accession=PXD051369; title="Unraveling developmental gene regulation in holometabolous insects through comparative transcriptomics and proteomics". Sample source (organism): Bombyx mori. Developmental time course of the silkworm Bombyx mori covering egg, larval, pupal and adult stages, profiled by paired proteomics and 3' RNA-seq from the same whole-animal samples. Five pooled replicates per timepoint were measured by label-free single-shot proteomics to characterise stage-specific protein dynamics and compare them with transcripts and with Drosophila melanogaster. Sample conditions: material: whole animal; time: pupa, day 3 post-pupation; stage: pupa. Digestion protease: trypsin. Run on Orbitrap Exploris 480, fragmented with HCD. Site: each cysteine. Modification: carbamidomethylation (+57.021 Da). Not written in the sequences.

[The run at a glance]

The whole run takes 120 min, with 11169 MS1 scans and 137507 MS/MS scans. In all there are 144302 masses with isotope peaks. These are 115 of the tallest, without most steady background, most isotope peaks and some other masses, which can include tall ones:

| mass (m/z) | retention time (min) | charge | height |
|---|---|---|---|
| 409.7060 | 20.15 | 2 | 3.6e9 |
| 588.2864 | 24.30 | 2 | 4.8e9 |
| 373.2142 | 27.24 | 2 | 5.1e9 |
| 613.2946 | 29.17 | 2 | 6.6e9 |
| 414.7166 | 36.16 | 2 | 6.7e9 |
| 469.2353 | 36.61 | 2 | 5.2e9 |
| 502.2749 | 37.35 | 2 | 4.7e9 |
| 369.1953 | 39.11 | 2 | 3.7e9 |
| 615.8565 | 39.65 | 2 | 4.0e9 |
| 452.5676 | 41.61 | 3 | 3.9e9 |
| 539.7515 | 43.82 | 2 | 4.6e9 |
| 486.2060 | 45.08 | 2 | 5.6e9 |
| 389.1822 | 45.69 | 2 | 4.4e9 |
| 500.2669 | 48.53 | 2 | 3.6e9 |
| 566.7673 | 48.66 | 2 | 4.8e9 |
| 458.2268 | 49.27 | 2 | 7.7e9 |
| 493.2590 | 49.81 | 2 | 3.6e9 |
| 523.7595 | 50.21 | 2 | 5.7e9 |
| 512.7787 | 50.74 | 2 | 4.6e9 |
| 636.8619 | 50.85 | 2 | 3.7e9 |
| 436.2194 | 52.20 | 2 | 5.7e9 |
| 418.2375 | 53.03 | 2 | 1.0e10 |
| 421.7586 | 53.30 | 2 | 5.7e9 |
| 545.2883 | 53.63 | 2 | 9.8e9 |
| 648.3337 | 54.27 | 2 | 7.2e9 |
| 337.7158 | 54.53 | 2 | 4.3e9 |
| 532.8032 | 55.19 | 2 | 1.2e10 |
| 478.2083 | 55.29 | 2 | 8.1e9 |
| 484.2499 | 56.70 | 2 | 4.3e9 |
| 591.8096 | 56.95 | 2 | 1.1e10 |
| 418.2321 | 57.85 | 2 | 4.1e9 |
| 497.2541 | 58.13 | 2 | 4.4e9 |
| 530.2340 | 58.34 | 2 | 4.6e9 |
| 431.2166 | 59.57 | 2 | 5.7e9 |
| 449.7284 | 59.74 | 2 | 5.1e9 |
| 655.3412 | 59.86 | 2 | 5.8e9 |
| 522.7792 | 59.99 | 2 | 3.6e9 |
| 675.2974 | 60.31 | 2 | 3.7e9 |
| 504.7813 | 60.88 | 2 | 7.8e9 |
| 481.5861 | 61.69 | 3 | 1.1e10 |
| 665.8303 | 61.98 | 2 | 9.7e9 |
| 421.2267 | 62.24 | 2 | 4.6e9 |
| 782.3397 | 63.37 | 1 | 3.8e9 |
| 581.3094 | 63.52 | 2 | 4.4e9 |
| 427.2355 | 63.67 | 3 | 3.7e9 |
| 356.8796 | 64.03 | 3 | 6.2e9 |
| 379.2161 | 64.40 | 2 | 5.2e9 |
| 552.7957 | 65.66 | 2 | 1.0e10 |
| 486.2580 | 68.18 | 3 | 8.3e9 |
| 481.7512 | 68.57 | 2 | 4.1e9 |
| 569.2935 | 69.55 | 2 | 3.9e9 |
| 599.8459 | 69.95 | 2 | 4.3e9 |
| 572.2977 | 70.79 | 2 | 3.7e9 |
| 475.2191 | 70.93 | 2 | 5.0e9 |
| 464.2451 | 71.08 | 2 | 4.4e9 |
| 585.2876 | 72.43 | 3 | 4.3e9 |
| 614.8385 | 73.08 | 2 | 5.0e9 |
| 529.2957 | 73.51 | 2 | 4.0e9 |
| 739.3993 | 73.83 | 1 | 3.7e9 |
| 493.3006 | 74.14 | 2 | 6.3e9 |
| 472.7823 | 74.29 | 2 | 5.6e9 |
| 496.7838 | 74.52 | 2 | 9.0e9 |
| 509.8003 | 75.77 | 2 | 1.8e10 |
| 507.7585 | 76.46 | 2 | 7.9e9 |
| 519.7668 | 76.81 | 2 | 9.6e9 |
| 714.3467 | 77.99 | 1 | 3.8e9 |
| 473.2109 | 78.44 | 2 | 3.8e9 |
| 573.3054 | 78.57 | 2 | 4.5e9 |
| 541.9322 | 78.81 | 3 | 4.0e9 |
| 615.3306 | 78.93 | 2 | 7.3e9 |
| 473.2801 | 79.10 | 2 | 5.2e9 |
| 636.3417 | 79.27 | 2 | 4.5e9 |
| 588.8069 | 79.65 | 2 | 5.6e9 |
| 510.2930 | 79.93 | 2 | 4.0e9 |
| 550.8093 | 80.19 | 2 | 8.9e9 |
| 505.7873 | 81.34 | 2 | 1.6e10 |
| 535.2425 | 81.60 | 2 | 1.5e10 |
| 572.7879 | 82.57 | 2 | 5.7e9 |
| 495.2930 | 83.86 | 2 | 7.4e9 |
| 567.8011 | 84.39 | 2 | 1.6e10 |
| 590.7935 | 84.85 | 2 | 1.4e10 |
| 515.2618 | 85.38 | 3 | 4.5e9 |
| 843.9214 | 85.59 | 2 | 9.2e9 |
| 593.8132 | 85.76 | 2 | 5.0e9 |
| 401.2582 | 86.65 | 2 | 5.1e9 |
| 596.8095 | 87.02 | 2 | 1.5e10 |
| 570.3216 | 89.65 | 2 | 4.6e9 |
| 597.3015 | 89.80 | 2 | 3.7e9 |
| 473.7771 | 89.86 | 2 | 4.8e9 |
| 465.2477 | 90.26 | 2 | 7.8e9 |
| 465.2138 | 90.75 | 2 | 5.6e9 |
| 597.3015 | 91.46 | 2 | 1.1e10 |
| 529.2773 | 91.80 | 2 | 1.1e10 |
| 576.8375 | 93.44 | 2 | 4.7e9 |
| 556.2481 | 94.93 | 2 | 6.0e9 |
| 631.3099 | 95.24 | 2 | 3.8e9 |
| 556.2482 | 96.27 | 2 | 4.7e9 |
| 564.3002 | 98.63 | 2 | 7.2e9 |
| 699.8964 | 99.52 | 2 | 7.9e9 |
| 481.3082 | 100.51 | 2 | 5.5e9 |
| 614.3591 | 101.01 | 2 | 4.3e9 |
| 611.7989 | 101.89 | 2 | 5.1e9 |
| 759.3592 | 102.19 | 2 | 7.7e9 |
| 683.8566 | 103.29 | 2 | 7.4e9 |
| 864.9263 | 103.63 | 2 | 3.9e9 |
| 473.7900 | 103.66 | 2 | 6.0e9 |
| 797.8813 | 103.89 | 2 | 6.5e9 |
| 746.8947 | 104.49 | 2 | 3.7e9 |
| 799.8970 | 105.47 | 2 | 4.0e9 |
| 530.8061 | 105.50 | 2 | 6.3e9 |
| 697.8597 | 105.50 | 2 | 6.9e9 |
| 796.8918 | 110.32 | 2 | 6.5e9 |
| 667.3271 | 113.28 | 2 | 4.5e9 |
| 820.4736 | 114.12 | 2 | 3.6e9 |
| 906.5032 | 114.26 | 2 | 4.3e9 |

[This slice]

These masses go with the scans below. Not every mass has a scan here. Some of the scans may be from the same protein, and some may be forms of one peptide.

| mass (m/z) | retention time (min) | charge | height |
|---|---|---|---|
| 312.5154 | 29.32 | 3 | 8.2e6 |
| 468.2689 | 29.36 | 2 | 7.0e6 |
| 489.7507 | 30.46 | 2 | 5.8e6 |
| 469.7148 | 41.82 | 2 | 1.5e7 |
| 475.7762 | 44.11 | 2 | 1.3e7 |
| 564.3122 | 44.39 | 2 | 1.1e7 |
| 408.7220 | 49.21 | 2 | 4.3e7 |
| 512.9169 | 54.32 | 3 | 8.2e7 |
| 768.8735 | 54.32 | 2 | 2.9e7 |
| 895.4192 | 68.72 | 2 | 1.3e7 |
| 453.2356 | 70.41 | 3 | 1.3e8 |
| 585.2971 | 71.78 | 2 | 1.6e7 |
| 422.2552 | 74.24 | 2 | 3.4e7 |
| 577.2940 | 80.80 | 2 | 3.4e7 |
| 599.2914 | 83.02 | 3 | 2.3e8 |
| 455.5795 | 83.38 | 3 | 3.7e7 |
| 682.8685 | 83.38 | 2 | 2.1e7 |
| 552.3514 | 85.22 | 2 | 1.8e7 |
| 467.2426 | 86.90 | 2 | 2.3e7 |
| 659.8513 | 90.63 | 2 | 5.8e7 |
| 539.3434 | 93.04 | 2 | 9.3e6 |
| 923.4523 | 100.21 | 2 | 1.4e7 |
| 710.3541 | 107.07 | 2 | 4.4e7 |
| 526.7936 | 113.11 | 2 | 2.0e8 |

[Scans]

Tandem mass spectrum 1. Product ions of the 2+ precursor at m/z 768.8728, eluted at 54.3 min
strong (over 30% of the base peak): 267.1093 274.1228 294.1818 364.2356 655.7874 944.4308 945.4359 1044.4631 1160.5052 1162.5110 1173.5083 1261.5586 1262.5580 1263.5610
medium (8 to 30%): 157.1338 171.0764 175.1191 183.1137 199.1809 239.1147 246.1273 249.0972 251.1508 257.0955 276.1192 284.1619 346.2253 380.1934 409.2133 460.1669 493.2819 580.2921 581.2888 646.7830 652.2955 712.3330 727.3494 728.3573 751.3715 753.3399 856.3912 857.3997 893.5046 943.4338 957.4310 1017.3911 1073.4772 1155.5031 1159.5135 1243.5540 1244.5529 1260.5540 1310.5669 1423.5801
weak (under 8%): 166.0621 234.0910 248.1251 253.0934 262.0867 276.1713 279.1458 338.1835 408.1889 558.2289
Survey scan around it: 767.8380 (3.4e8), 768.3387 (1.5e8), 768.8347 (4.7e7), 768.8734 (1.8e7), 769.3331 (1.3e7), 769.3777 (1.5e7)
Suggested sequence: IIHESGFTNEDFK - very high
Protein: Guanine nucleotide-binding protein G(O) subunit alpha 1 isoform 2 (GaO2, D2XZ05)
Peak labels:
m/z 655.7874: y11++
m/z 1044.4631: y9
m/z 364.2356: b3
m/z 294.1818: y2
m/z 1173.5083: y10
m/z 199.1809: a2
m/z 957.4310: y8
m/z 1310.5669: y11
m/z 409.2133: y3
m/z 493.2819: b4
m/z 1244.5529: b11 13C
m/z 646.7830: y11-H2O++
m/z 753.3399: y6
m/z 1243.5540: b11
m/z 712.3330: y12++
m/z 1155.5031: y10-H2O
m/z 346.2253: b3-H2O
m/z 460.1669: TNED internal
m/z 380.1934: IHE internal
m/z 652.2955: y5
m/z 276.1713: y2-H2O
Probable co-eluting peptide: ICTSESEFGNAYR/2 at m/z 767.34, with y1 175.1191, b2 274.1228, y2 338.1835, y6 727.3494, y7 856.3912, y8 943.4338, y11 1260.5540

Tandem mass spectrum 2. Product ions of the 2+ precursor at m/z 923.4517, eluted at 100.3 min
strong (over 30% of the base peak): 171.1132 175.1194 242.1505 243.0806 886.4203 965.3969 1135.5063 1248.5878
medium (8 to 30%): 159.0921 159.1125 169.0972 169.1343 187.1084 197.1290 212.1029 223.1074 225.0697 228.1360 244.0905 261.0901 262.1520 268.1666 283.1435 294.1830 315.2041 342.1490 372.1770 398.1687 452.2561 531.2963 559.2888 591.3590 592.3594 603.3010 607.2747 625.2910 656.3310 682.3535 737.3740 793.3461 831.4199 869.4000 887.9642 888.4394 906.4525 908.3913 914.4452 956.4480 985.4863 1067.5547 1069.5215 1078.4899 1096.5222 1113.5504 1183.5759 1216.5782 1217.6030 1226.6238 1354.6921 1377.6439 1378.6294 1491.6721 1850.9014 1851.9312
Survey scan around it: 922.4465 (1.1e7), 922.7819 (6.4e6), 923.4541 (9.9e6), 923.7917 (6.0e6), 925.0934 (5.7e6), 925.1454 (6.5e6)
Suggested sequence: VAALNELGLGDWSEESR - very high
Protein: Fibronectin type-III domain-containing protein (101744329, A0A8R1WIL4)
Peak labels:
m/z 1135.5063: y10
m/z 242.1505: b3
m/z 965.3969: y8
m/z 175.1194: y1
m/z 1248.5878: y11
m/z 171.1132: b2
m/z 1491.6721: y13
m/z 793.3461: y6
m/z 1078.4899: y9
m/z 159.0921: immonium W
m/z 1377.6439: y12
m/z 914.4452: parent-H2O++
m/z 262.1520: y2
m/z 452.2561: b5-NH3
m/z 228.1360: GLG internal
m/z 607.2747: y5

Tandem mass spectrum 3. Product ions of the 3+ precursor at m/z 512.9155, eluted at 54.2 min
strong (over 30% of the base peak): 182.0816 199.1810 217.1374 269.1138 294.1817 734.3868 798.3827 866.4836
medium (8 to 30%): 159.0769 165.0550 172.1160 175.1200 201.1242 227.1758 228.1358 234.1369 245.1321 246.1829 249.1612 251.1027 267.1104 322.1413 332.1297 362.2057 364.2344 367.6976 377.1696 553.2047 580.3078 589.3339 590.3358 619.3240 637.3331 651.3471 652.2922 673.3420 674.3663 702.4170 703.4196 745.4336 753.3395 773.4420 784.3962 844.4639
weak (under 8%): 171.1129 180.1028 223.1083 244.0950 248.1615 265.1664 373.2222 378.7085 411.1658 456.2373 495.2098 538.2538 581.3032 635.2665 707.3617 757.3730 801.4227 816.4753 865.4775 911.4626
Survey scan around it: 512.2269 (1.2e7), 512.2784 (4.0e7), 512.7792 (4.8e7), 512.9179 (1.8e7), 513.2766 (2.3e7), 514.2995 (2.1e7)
The same neutral mass as scan 1, in a different charge state and at about the same time. Shared peaks include that scan's b3, y2, y5 and y6.
Suggested sequence: IIHESGFTNEDFK - very high
Protein: Guanine nucleotide-binding protein G(O) subunit alpha 1 isoform 2 (GaO2, D2XZ05)
Peak labels:
m/z 199.1810: a2
m/z 294.1817: y2
m/z 227.1758: b2
m/z 652.2922: y5
m/z 580.3078: b5
m/z 637.3331: b6
m/z 753.3395: y6
m/z 619.3240: b6-H2O
m/z 377.1696: y6++
m/z 364.2344: b3
m/z 784.3962: b7
m/z 635.2665: y5-NH3
m/z 538.2538: y4

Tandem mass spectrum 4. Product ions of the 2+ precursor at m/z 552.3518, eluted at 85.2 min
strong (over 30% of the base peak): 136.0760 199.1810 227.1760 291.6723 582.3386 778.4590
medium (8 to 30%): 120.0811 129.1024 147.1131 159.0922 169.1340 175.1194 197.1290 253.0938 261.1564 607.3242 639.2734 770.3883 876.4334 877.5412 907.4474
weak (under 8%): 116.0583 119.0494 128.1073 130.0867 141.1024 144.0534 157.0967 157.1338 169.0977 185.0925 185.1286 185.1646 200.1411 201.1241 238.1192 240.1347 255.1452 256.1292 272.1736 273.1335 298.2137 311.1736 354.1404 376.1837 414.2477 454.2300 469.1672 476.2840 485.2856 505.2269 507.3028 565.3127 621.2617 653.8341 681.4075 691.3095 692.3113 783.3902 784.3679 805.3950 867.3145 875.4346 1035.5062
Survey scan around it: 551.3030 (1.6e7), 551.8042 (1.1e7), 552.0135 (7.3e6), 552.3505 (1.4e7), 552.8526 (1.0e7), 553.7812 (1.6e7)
Suggested sequence: LLVPVPAAAPR - very high
Protein: Fibronectin type-III domain-containing protein (101744329, A0A8R1WIL4)
Peak labels:
m/z 778.4590: y8
m/z 199.1810: a2
m/z 227.1760: b2
m/z 582.3386: y6
m/z 291.6723: y6++
m/z 169.1340: VP-CO internal
m/z 197.1290: VP internal
m/z 175.1194: y1
m/z 485.2856: y5
m/z 414.2477: y4
m/z 255.1452: y2-NH3
m/z 272.1736: y2
m/z 681.4075: y7
m/z 141.1024: PA-CO internal
m/z 565.3127: y6-NH3
m/z 311.1736: PAAA internal
m/z 169.0977: PA internal
m/z 240.1347: PAA internal
Probable co-eluting peptide: DHTDIGYPSALQHYMTTVR/4 at m/z 552.02, with b2 253.0938, b3 354.1404, b4 469.1672, y4 476.2840, y5 607.3242, b6 639.2734, y6 770.3883, y7 907.4474, y8 1035.5062

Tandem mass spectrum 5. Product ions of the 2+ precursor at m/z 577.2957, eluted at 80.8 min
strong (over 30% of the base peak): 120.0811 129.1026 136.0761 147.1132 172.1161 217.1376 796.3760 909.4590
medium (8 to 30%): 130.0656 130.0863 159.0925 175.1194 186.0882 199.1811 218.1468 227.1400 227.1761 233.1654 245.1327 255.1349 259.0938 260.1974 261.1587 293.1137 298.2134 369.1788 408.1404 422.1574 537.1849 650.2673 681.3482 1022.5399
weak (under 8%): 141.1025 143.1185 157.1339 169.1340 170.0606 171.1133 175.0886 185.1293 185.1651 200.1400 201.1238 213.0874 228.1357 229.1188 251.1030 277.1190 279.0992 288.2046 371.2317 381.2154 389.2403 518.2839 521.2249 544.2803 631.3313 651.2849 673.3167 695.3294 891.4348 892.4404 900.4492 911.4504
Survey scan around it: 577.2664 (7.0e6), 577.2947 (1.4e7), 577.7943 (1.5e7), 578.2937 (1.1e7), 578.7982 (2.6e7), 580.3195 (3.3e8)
Suggested sequence: MLIDYEEIK - very high
Protein: Ubiquitin carboxyl-terminal hydrolase (A0A8R2LUT7)
Peak labels:
m/z 217.1376: a2
m/z 136.0761: immonium Y
m/z 909.4590: y7
m/z 796.3760: y6
m/z 129.1026: y1-H2O
m/z 147.1132: y1
m/z 245.1327: b2
m/z 199.1811: LI-CO internal
m/z 681.3482: y5
m/z 537.1849: DYEE internal
m/z 130.0863: y1-NH3
m/z 227.1761: LI internal
m/z 260.1974: y2
m/z 1022.5399: y8
m/z 422.1574: YEE internal
m/z 408.1404: DYE internal
m/z 293.1137: YE internal
m/z 259.0938: EE internal
m/z 251.1030: DY-CO internal
m/z 892.4404: y7-NH3
m/z 279.0992: DY internal
m/z 201.1238: ID-CO internal
m/z 518.2839: y4
m/z 371.2317: y3-H2O
m/z 389.2403: y3
m/z 521.2249: IDYE internal
m/z 229.1188: ID internal

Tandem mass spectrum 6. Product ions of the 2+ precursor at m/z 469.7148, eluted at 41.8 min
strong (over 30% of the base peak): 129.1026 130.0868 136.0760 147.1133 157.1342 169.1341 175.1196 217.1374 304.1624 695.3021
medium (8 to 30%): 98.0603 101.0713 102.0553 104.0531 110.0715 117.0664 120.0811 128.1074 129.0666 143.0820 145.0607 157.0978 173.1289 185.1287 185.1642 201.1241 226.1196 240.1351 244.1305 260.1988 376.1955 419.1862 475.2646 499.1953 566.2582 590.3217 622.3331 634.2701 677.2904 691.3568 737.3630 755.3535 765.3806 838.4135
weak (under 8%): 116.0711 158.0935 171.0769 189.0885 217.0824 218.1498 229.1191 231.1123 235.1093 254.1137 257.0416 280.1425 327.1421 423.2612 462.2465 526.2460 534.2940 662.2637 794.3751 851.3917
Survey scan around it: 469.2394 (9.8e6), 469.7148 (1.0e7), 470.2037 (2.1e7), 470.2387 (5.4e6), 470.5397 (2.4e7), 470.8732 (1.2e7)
Suggested sequence: SGVEFDER - very high
Protein: Lipocalin/cytosolic fatty-acid binding domain-containing protein (A0A8R2AS18)
Peak labels:
m/z 695.3021: y5
m/z 304.1624: y2
m/z 175.1196: y1
m/z 566.2582: y4
m/z 120.0811: immonium F
m/z 102.0553: immonium E
m/z 145.0607: b2
m/z 677.2904: y5-H2O
m/z 244.1305: b3
m/z 419.1862: y3
m/z 117.0664: a2
m/z 226.1196: b3-H2O
m/z 794.3751: y6
m/z 158.0935: y1-NH3
m/z 851.3917: y7
Probable co-eluting peptide: VTDFVSNR/2 at m/z 469.24, with b2 201.1241, y3 376.1955, y4 475.2646, y5 622.3331, y6 737.3630, y7 838.4135

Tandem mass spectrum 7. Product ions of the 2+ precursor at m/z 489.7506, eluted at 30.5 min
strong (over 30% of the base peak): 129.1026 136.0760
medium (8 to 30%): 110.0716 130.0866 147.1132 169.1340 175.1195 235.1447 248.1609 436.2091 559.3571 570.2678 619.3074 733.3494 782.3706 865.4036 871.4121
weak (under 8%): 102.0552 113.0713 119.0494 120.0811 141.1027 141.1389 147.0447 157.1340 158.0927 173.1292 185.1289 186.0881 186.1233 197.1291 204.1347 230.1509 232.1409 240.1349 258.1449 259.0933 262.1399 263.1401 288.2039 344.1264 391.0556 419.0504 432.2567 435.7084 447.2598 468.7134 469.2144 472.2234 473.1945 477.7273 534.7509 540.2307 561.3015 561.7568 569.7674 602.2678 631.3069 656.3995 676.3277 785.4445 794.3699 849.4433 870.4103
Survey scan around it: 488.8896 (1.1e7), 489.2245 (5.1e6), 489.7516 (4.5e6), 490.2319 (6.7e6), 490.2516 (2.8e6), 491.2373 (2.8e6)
Suggested sequence: IAYGDPNTK - high
Protein: Microvitellogenin-like (101737238, A0A8R1WH23)
Peak labels:
m/z 136.0760: immonium Y
m/z 129.1026: y1-H2O
m/z 147.1132: y1
m/z 130.0866: y1-NH3
m/z 248.1609: y2
m/z 865.4036: y8
m/z 157.1340: a2
m/z 794.3699: y7
m/z 631.3069: y6
m/z 185.1289: b2
m/z 230.1509: y2-H2O
Probable co-eluting peptide: YVANM[+15.9949]HGDESIGR/3 at m/z 488.89, with y1 175.1195, y2 232.1409, b2 263.1401, y4 432.2567, y5 561.3015, y6 676.3277, y7 733.3494, y8 870.4103

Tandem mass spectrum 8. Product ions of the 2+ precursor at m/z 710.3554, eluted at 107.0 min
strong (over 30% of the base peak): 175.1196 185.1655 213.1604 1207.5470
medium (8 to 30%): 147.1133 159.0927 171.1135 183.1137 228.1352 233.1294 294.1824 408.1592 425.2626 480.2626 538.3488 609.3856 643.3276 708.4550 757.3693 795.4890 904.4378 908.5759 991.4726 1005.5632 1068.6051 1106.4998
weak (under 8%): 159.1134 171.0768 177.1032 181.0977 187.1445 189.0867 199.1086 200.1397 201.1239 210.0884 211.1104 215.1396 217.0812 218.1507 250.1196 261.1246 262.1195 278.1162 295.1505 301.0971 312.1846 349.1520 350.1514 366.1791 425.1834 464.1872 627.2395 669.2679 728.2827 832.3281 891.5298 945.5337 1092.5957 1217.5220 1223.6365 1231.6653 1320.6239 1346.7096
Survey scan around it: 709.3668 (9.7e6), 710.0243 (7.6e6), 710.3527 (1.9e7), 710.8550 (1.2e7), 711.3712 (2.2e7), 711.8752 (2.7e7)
Suggested sequence: VLTDSFNYWFK - very high
Protein: EGF-like domain-containing protein (A0A8R2QXG7)
Peak labels:
m/z 185.1655: a2
m/z 1207.5470: y9
m/z 213.1604: b2
m/z 147.1133: y1
m/z 480.2626: y3
m/z 991.4726: y7
m/z 294.1824: y2
m/z 1106.4998: y8
m/z 643.3276: y4
m/z 159.0927: immonium W
m/z 757.3693: y5
m/z 904.4378: y6
m/z 217.0812: TD internal
m/z 187.1445: LT-CO internal
m/z 215.1396: LT internal
m/z 262.1195: FN internal
m/z 425.1834: FNY internal
m/z 250.1196: NY-CO internal
m/z 278.1162: NY internal
m/z 1320.6239: y10
m/z 350.1514: YW internal
m/z 189.0867: TD-CO internal
m/z 349.1520: SFN internal

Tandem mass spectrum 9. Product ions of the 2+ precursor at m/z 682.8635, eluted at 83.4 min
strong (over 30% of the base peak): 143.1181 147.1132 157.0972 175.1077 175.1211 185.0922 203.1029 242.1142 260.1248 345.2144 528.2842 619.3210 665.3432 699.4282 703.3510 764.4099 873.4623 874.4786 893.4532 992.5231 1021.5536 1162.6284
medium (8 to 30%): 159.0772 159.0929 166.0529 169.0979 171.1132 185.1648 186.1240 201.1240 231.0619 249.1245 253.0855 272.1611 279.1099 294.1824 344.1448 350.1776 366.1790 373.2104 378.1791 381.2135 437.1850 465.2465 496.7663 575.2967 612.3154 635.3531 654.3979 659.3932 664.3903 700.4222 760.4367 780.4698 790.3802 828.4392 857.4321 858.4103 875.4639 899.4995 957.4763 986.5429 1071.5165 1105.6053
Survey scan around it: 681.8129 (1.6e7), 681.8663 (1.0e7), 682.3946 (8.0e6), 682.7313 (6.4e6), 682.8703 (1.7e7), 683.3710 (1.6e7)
Suggested sequence: TTGIVEVHFSFK - very high
Protein: Guanine nucleotide-binding protein G(O) subunit alpha 1 isoform 2 (GaO2, D2XZ05)
Peak labels:
m/z 992.5231: y8
m/z 242.1142: b3-H2O
m/z 893.4532: y7
m/z 665.3432: y5
m/z 1162.6284: y10
m/z 260.1248: b3
m/z 203.1029: b2
m/z 764.4099: y6
m/z 143.1181: GI-CO internal
m/z 528.2842: y4
m/z 175.1077: a2
m/z 147.1132: y1
m/z 185.0922: b2-H2O
m/z 345.2144: a4
m/z 381.2135: y3
m/z 171.1132: GI internal
m/z 159.0772: TG internal
m/z 294.1824: y2
m/z 496.7663: y8++
m/z 465.2465: VEVH internal
m/z 1105.6053: y9
m/z 272.1611: TGI internal
m/z 373.2104: b4
m/z 366.1790: EVH internal

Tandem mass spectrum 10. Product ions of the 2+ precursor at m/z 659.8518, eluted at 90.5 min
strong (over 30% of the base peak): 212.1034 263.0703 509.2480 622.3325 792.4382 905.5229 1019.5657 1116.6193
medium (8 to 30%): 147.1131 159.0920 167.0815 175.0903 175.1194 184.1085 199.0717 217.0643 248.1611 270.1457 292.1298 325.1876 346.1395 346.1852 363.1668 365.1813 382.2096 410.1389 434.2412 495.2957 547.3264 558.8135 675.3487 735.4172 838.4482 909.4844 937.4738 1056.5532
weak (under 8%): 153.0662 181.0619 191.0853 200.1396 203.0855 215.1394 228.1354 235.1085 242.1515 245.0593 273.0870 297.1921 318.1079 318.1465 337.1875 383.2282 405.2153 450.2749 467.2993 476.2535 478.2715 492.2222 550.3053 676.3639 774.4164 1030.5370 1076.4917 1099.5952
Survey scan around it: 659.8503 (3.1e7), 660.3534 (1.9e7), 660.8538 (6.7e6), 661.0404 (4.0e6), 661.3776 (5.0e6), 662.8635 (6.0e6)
Suggested sequence: AMPNLGIIYGNR - very high
Protein: Guanine nucleotide-binding protein G(O) subunit alpha 1 isoform 2 (GaO2, D2XZ05)
Peak labels:
m/z 792.4382: y7
m/z 212.1034: PN internal
m/z 622.3325: y5
m/z 905.5229: y8
m/z 1116.6193: y10
m/z 1019.5657: y9
m/z 509.2480: y4
m/z 175.0903: a2
m/z 325.1876: PNL internal
m/z 735.4172: y6
m/z 175.1194: y1
m/z 184.1085: PN-CO internal
m/z 382.2096: PNLG internal
m/z 346.1852: y3
m/z 558.8135: y10++
m/z 495.2957: PNLGI internal
m/z 200.1396: NL-CO internal
m/z 203.0855: b2
m/z 1030.5370: b10
m/z 492.2222: y4-NH3
m/z 550.3053: y10-NH3++
m/z 228.1354: NL internal
m/z 1099.5952: y10-NH3

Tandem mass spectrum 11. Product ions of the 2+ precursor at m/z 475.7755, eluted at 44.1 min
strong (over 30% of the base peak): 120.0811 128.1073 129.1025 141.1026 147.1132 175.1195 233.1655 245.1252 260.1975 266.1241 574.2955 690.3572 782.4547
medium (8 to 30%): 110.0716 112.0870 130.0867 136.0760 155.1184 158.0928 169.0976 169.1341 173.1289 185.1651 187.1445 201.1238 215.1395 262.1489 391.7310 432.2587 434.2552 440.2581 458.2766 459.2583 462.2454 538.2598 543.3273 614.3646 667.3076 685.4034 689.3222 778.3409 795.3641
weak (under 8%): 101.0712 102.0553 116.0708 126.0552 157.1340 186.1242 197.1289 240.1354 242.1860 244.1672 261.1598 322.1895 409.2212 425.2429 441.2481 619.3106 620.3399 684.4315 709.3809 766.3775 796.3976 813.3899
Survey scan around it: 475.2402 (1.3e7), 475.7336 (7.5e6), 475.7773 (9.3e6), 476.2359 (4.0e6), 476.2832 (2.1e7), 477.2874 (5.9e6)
Suggested sequence: APPAAPSALR - high
Protein: Fibronectin type-III domain-containing protein (101744329, A0A8R1WIL4)
Peak labels:
m/z 782.4547: y8
m/z 175.1195: y1
m/z 574.2955: b7-H2O
m/z 141.1026: a2
m/z 169.0976: b2
m/z 440.2581: y9++
m/z 543.3273: y5
m/z 158.0928: y1-NH3
m/z 685.4034: y7
m/z 391.7310: y8++
m/z 614.3646: y6
m/z 112.0870: immonium R-NH3
m/z 240.1354: PAA internal

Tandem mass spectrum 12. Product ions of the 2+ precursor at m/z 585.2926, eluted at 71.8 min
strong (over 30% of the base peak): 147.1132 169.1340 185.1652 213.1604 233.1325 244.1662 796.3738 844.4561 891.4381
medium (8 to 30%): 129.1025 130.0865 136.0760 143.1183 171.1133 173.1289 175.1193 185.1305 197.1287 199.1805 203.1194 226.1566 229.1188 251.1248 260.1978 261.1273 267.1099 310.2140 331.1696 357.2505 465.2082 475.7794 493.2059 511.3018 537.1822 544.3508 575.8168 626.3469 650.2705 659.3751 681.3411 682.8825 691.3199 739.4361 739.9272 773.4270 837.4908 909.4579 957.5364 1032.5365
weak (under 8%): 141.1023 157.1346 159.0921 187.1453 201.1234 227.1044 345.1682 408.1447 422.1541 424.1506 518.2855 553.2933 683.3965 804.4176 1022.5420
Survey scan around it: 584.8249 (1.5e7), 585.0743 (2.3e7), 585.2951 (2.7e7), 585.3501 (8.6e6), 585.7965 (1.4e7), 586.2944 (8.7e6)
Compared with scan 5, this peptide measures about 15.99 Da heavier. Recurring here: scan 5's y1, y2, y4, y5, y6, y7 and y8. Shifted by that mass: that scan's b2 to 261.1273.
Suggested sequence: M[+15.9949]LIDYEEIK - very high
Protein: Ubiquitin carboxyl-terminal hydrolase (A0A8R2LUT7)
Peak labels:
m/z 233.1325: a2
m/z 147.1132: y1
m/z 796.3738: y6
m/z 909.4579: y7
m/z 129.1025: y1-H2O
m/z 136.0760: immonium Y
m/z 130.0865: y1-NH3
m/z 260.1978: y2
m/z 197.1287: b2-CH4SO
m/z 261.1273: b2
m/z 310.2140: b3-CH4SO
m/z 681.3411: y5
m/z 537.1822: DYEE internal
m/z 553.2933: parent-CH4SO++
m/z 1022.5420: y8
m/z 422.1541: YEE internal
m/z 518.2855: y4

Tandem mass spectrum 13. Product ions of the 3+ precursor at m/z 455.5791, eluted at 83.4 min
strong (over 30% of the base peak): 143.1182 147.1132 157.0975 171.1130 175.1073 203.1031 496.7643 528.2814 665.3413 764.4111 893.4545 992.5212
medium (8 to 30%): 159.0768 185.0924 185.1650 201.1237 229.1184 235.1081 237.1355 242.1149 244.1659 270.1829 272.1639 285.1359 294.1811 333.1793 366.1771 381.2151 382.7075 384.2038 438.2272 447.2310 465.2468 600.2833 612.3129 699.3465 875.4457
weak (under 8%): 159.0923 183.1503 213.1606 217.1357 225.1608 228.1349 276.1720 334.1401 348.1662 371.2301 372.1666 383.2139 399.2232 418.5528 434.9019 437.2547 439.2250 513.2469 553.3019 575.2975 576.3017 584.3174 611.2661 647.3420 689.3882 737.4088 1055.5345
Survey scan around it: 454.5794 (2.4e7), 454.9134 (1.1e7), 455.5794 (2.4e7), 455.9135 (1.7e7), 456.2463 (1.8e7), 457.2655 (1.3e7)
Same neutral mass as scan 9, at another charge and at about the same time. The peaks in common include that scan's y2, y3, y4, y5, y6, y7, y8 and y8++.
Suggested sequence: TTGIVEVHFSFK - very high
Protein: Guanine nucleotide-binding protein G(O) subunit alpha 1 isoform 2 (GaO2, D2XZ05)
Peak labels:
m/z 143.1182: GI-CO internal
m/z 175.1073: a2
m/z 992.5212: y8
m/z 893.4545: y7
m/z 665.3413: y5
m/z 147.1132: y1
m/z 171.1130: GI internal
m/z 528.2814: y4
m/z 764.4111: y6
m/z 496.7643: y8++
m/z 203.1031: b2
m/z 159.0768: TG internal
m/z 229.1184: VE internal
m/z 381.2151: y3
m/z 438.2272: y7-H2O++
m/z 185.0924: b2-H2O
m/z 382.7075: y6++
m/z 201.1237: VE-CO internal
m/z 294.1811: y2
m/z 366.1771: EVH internal
m/z 185.1650: IV-CO internal
m/z 285.1359: HF internal
m/z 875.4457: y7-H2O
m/z 237.1355: VH internal
m/z 465.2468: VEVH internal
m/z 447.2310: y7++
m/z 242.1149: b3-H2O
m/z 270.1829: GIV internal
m/z 235.1081: FS internal
m/z 384.2038: VHF internal
m/z 372.1666: HFS internal
m/z 213.1606: IV internal
m/z 276.1720: y2-H2O
m/z 348.1662: EVH-H2O internal
m/z 371.2301: TGIV internal
m/z 399.2232: GIVE internal
m/z 513.2469: EVHF internal
m/z 553.3019: y9++

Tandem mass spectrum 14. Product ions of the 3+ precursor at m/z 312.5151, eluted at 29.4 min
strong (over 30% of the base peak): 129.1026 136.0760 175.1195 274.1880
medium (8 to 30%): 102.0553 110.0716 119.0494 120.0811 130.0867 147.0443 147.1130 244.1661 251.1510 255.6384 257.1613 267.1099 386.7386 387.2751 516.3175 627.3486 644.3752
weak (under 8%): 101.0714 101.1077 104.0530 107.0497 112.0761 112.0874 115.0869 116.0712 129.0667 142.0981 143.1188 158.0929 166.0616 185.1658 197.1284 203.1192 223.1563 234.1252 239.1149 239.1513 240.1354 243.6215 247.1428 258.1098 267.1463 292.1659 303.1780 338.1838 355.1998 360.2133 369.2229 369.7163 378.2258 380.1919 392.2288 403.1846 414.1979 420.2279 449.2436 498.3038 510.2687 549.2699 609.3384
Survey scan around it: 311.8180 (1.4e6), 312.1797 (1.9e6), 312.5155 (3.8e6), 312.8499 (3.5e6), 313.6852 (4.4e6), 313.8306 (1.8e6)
Suggested sequence: YKQELVR - very high
Protein: Ubiquitin carboxyl-terminal hydrolase (A0A8R2LUT7)
Peak labels:
m/z 136.0760: immonium Y
m/z 274.1880: y2
m/z 175.1195: y1
m/z 387.2751: y3
m/z 644.3752: y5
m/z 516.3175: y4
m/z 102.0553: immonium E
m/z 386.7386: y6++
m/z 627.3486: y5-NH3
m/z 257.1613: y2-NH3
m/z 158.0929: y1-NH3
m/z 101.0714: immonium Q
m/z 378.2258: y6-NH3++
m/z 498.3038: y4-H2O
m/z 292.1659: b2
m/z 420.2279: b3
m/z 101.1077: immonium K
m/z 112.0874: immonium R-NH3
m/z 258.1098: QE internal
m/z 392.2288: a3
m/z 549.2699: b4

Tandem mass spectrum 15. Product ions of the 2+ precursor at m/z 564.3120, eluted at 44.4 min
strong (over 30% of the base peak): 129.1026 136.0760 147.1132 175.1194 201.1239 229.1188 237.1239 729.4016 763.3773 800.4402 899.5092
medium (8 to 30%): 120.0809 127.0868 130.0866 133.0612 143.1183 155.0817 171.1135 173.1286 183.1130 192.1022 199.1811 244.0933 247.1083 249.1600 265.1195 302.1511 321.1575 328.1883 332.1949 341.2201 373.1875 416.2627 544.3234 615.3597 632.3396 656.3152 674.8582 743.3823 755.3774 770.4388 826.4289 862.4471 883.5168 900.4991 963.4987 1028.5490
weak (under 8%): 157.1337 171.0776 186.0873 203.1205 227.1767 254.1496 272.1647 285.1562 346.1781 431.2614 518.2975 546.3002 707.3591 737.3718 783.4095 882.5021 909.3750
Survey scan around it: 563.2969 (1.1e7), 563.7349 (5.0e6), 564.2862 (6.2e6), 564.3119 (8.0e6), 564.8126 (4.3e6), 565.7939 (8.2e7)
Suggested sequence: VEVANAQGIAR - very high
Protein: Fibronectin type-III domain-containing protein (101744329, A0A8R1WIL4)
Peak labels:
m/z 229.1188: b2
m/z 800.4402: y8
m/z 201.1239: a2
m/z 899.5092: y9
m/z 729.4016: y7
m/z 175.1194: y1
m/z 615.3597: y6
m/z 416.2627: y4
m/z 544.3234: y5
m/z 328.1883: b3
m/z 1028.5490: y10
m/z 285.1562: VAN internal
m/z 783.4095: y8-NH3
Probable co-eluting peptide: YTVMNSVGQK/2 at m/z 563.78, with y1 147.1132, b2 265.1195, y3 332.1949, y4 431.2614, y5 518.2975, y6 632.3396, y7 763.3773, y8 862.4471, y9 963.4987

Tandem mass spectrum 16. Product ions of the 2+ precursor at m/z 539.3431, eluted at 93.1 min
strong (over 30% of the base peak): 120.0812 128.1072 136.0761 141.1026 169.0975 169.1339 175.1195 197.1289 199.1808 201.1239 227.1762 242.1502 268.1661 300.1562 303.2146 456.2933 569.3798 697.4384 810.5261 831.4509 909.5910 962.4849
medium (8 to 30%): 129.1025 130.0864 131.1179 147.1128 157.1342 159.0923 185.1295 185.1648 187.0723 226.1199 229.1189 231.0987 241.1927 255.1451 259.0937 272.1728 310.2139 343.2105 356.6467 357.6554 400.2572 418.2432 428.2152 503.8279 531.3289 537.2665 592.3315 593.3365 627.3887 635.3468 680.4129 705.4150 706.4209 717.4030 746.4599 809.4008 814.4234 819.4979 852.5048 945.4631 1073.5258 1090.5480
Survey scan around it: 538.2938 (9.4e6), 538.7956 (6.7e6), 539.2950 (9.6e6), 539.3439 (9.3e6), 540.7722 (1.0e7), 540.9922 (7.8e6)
Suggested sequence: APVLQLLAPR - very high
Protein: Fibronectin type-III domain-containing protein (101744329, A0A8R1WIL4)
Peak labels:
m/z 810.5261: y7
m/z 169.0975: b2
m/z 697.4384: y6
m/z 175.1195: y1
m/z 141.1026: a2
m/z 909.5910: y8
m/z 569.3798: y5
m/z 268.1661: b3
m/z 456.2933: y4
m/z 343.2105: y3
m/z 255.1451: y2-NH3
m/z 272.1728: y2
m/z 310.2139: PVL internal
m/z 503.8279: y9++
m/z 680.4129: y6-NH3
Probable co-eluting peptide: ILADLQMNWIDKR/3 at m/z 539.29, with b2 227.1762, y2 303.2146, y3 418.2432, y4 531.3289, y5 717.4030, y6 831.4509, y7 962.4849, y8 1090.5480

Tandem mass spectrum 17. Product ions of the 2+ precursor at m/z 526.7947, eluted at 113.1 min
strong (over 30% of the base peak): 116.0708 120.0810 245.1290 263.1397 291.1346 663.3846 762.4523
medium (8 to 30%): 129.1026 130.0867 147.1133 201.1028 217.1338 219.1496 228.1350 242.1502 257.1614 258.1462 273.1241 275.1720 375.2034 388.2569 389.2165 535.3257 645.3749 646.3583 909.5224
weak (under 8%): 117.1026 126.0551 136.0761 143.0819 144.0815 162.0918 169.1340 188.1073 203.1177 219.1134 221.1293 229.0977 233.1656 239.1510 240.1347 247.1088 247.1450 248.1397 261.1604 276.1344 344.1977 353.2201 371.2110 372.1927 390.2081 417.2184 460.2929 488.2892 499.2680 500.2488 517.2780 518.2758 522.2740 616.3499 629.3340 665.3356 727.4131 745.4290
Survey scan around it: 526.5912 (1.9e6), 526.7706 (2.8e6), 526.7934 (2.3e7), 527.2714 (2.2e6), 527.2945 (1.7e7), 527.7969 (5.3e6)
Suggested sequence: no reliable match

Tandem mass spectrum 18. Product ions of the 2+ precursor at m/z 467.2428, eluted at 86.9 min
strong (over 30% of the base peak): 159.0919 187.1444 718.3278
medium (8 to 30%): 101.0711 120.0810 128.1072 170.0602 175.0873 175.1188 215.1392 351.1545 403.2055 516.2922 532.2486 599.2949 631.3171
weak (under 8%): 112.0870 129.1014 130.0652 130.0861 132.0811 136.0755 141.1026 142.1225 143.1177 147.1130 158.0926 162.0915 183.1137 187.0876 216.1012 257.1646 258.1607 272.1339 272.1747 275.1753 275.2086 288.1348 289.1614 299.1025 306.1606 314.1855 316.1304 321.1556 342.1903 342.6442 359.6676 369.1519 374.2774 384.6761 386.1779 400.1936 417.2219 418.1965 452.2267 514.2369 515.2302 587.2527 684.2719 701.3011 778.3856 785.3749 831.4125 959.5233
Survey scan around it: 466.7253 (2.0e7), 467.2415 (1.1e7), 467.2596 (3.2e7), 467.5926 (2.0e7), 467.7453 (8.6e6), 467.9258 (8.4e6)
Suggested sequence: [+42.0106]-LFDVGGQR - low; [+42.0106]-IFDVGGQR - very low
Protein: Guanine nucleotide-binding protein G(O) subunit alpha 1 isoform 2 (GaO2, D2XZ05), if the peptide is right
Peak labels (best match):
m/z 128.1072: a1
m/z 120.0810: immonium F
m/z 631.3171: b6
m/z 101.0711: immonium Q
m/z 175.1188: y1
m/z 516.2922: y5
m/z 778.3856: y7
m/z 417.2219: y4
m/z 275.1753: a2
m/z 418.1965: b3
m/z 112.0870: immonium R-NH3
m/z 342.1903: y3-H2O
m/z 158.0926: y1-NH3
m/z 400.1936: b3-H2O

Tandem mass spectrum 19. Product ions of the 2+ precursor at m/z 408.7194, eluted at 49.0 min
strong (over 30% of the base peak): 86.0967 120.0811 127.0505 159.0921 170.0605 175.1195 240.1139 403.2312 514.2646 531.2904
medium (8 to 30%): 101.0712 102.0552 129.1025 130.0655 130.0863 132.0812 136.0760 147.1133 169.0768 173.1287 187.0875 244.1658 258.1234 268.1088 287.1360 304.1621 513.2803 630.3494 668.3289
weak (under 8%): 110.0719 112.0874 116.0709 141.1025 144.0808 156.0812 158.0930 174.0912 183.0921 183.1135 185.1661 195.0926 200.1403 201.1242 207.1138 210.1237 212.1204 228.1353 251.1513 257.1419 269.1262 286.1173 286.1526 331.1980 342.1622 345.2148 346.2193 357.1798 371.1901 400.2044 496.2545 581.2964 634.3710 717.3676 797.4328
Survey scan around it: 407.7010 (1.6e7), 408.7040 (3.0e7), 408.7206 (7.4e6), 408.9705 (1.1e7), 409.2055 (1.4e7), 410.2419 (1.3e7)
Suggested sequence: no reliable match

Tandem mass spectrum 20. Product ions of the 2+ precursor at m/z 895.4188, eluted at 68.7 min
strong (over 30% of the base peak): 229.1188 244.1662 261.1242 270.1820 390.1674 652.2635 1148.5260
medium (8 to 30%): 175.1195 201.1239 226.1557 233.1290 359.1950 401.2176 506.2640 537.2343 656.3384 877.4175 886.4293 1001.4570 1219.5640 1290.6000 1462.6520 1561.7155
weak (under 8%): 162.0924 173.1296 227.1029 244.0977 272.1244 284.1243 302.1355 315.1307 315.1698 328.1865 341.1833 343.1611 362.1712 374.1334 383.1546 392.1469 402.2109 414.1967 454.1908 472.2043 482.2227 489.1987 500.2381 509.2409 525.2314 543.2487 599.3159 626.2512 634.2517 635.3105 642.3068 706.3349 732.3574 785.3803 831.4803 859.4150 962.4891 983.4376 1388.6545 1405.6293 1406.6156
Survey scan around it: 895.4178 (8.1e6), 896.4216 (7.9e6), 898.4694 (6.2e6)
Suggested sequence: VEVGDAAFDTEGPTPER - very high
Protein: Fibronectin type-III domain-containing protein (101744329, A0A8R1WIL4)
Peak labels:
m/z 229.1188: b2
m/z 1148.5260: y10
m/z 1219.5640: y11
m/z 1462.6520: y14
m/z 656.3384: y6
m/z 201.1239: a2
m/z 886.4293: y8
m/z 1001.4570: y9
m/z 1290.6000: y12
m/z 401.2176: y3
m/z 1561.7155: y15
m/z 175.1195: y1
m/z 272.1244: VGD internal
m/z 1405.6293: y13
m/z 785.3803: y7
m/z 599.3159: y5
m/z 315.1307: GDAA internal
m/z 343.1611: VGDA internal
m/z 328.1865: b3
m/z 500.2381: b5
m/z 983.4376: y9-H2O
m/z 284.1243: EGP internal
m/z 482.2227: b5-H2O
m/z 642.3068: b7

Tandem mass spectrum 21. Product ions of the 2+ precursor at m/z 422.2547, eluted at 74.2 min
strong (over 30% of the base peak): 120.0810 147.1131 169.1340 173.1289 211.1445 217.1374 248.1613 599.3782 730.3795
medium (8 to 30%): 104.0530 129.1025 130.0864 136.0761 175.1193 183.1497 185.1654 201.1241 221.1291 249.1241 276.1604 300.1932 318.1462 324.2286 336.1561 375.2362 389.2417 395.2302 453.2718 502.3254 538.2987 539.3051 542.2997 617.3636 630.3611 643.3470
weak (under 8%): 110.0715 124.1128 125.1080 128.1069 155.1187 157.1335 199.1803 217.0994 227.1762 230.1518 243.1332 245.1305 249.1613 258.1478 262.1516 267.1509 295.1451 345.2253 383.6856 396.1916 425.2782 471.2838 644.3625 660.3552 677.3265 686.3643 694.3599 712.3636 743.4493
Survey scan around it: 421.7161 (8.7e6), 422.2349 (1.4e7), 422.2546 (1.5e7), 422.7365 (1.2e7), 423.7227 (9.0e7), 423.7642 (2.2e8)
Suggested sequence: LMPLLEK - moderate
Protein: Ubiquitin carboxyl-terminal hydrolase (A0A8R2LUT7), if the peptide is right
Peak labels:
m/z 217.1374: a2
m/z 599.3782: y5
m/z 147.1131: y1
m/z 389.2417: y3
m/z 300.1932: y5++
m/z 129.1025: y1-H2O
m/z 324.2286: PLL internal
m/z 502.3254: y4
m/z 453.2718: PLLE internal
m/z 130.0864: y1-NH3
m/z 276.1604: y2
m/z 104.0530: immonium M
m/z 258.1478: y2-H2O
m/z 245.1305: b2

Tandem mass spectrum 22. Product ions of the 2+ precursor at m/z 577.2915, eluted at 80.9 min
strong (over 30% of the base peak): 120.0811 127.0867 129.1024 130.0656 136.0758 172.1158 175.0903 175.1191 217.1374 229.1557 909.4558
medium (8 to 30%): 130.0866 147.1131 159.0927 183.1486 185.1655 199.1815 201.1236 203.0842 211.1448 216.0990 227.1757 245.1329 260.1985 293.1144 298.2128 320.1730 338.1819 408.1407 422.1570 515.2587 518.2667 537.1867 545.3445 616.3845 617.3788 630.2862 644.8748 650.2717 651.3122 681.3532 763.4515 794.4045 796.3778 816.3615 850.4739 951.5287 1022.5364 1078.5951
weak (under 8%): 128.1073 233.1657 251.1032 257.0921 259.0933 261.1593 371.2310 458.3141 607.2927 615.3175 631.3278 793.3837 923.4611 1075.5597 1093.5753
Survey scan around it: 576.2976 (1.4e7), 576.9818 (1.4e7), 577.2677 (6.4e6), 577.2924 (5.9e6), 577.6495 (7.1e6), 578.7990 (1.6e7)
Same precursor as scan 5 and at about the same time. Shared peaks include that scan's b2, y1, y2, y5, y6, y7 and y8.
Suggested sequence: MLIDYEEIK - high
Protein: Ubiquitin carboxyl-terminal hydrolase (A0A8R2LUT7)
Peak labels:
m/z 217.1374: a2
m/z 909.4558: y7
m/z 129.1024: y1-H2O
m/z 136.0758: immonium Y
m/z 245.1329: b2
m/z 147.1131: y1
m/z 796.3778: y6
m/z 681.3532: y5
m/z 260.1985: y2
m/z 537.1867: DYEE internal
m/z 130.0866: y1-NH3
m/z 408.1407: DYE internal
m/z 422.1570: YEE internal
m/z 1022.5364: y8
m/z 371.2310: y3-H2O
Probable co-eluting peptide: AMTSFASGIIR/2 at m/z 577.31, with y1 175.1191, b2 203.0842, y4 458.3141, y5 545.3445, y6 616.3845, y7 763.4515, y9 951.5287

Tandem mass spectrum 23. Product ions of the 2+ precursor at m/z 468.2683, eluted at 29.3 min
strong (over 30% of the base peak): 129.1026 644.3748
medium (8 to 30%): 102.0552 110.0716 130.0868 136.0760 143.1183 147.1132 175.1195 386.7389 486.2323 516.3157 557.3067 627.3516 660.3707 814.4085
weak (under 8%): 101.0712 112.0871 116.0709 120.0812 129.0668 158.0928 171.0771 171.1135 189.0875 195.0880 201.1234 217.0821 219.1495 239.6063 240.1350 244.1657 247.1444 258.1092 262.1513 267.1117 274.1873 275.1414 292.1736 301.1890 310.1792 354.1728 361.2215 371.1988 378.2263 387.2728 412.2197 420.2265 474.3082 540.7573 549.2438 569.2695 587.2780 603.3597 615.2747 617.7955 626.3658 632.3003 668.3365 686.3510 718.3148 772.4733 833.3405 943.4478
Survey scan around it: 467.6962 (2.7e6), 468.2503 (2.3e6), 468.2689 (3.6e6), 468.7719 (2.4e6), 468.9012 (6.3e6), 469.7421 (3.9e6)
Same neutral mass as scan 14, at another charge and at about the same time. The peaks in common include that scan's b3, y1, y2, y3, y4, y5 and y6++.
Suggested sequence: YKQELVR - very high
Protein: Ubiquitin carboxyl-terminal hydrolase (A0A8R2LUT7)
Peak labels:
m/z 644.3748: y5
m/z 136.0760: immonium Y
m/z 175.1195: y1
m/z 516.3157: y4
m/z 386.7389: y6++
m/z 627.3516: y5-NH3
m/z 102.0552: immonium E
m/z 772.4733: y6
m/z 101.0712: immonium Q
m/z 626.3658: y5-H2O
m/z 378.2263: y6-NH3++
m/z 158.0928: y1-NH3
m/z 387.2728: y3
m/z 112.0871: immonium R-NH3
m/z 275.1414: b4++
m/z 420.2265: b3
m/z 274.1873: y2
Probable co-eluting peptide: GLPGHEGAEGAQGPK/3 at m/z 468.90, with y1 147.1132, b2 171.1135, y2 244.1657, y3 301.1890, y6 557.3067, y7 686.3510, y9 814.4085, y10 943.4478

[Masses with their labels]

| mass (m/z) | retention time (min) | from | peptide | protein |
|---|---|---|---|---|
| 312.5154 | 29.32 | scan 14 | YKQELVR | Ubiquitin carboxyl-terminal hydrolase (A0A8R2LUT7) |
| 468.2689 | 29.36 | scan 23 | YKQELVR | Ubiquitin carboxyl-terminal hydrolase (A0A8R2LUT7) |
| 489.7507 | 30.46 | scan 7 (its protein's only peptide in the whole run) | IAYGDPNTK | Microvitellogenin-like (A0A8R1WH23) (rests on one peptide) |
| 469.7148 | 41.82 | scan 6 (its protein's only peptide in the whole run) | SGVEFDER | Lipocalin/cytosolic fatty-acid binding domain-containing protein (A0A8R2AS18) (rests on one peptide) |
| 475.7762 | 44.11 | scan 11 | APPAAPSALR | Fibronectin type-III domain-containing protein (A0A8R1WIL4) |
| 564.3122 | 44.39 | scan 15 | VEVANAQGIAR | Fibronectin type-III domain-containing protein (A0A8R1WIL4) |
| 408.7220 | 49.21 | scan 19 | not assigned | - |
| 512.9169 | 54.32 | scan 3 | IIHESGFTNEDFK | GaO2 |
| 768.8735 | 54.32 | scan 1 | IIHESGFTNEDFK | GaO2 |
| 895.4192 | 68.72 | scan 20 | VEVGDAAFDTEGPTPER | Fibronectin type-III domain-containing protein (A0A8R1WIL4) |
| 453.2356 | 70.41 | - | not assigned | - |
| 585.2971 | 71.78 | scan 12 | M[+15.9949]LIDYEEIK | Ubiquitin carboxyl-terminal hydrolase (A0A8R2LUT7) |
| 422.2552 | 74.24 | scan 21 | LMPLLEK (uncertain) | Ubiquitin carboxyl-terminal hydrolase (A0A8R2LUT7), if the peptide is right |
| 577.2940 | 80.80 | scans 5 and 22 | MLIDYEEIK | Ubiquitin carboxyl-terminal hydrolase (A0A8R2LUT7) |
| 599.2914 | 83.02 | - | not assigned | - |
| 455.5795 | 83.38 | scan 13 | TTGIVEVHFSFK | GaO2 |
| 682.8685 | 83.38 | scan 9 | TTGIVEVHFSFK | GaO2 |
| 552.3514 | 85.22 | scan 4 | LLVPVPAAAPR | Fibronectin type-III domain-containing protein (A0A8R1WIL4) |
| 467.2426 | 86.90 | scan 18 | [+42.0106]-LFDVGGQR (uncertain) | GaO2, if the peptide is right |
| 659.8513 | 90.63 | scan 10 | AMPNLGIIYGNR | GaO2 |
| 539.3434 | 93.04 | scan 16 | APVLQLLAPR | Fibronectin type-III domain-containing protein (A0A8R1WIL4) |
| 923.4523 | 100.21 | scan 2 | VAALNELGLGDWSEESR | Fibronectin type-III domain-containing protein (A0A8R1WIL4) |
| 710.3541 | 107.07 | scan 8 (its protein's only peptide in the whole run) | VLTDSFNYWFK | EGF-like domain-containing protein (A0A8R2QXG7) (rests on one peptide) |
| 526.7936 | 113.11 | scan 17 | not assigned | - |

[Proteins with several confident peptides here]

- Scans 1, 3, 9, 10 and 13: 3 peptides of Guanine nucleotide-binding protein G(O) subunit alpha 1 isoform 2 (GaO2, D2XZ05). These scans cover residues 55-67, 87-98 and 182-193 of its 354 residues. Scan 18 may belong here too.
- Scans 2, 4, 11, 15, 16 and 20: 6 peptides of Fibronectin type-III domain-containing protein (101744329, A0A8R1WIL4). These scans cover residues 656-666, 809-818, 845-861, 876-892, 997-1006 and 1075-1085 of its 1127 residues.
- Scans 5, 12, 14, 22 and 23: 2 peptides of Ubiquitin carboxyl-terminal hydrolase (A0A8R2LUT7). These scans cover residues 283-291 and 295-301 of its 344 residues. Scan 21 may belong here too.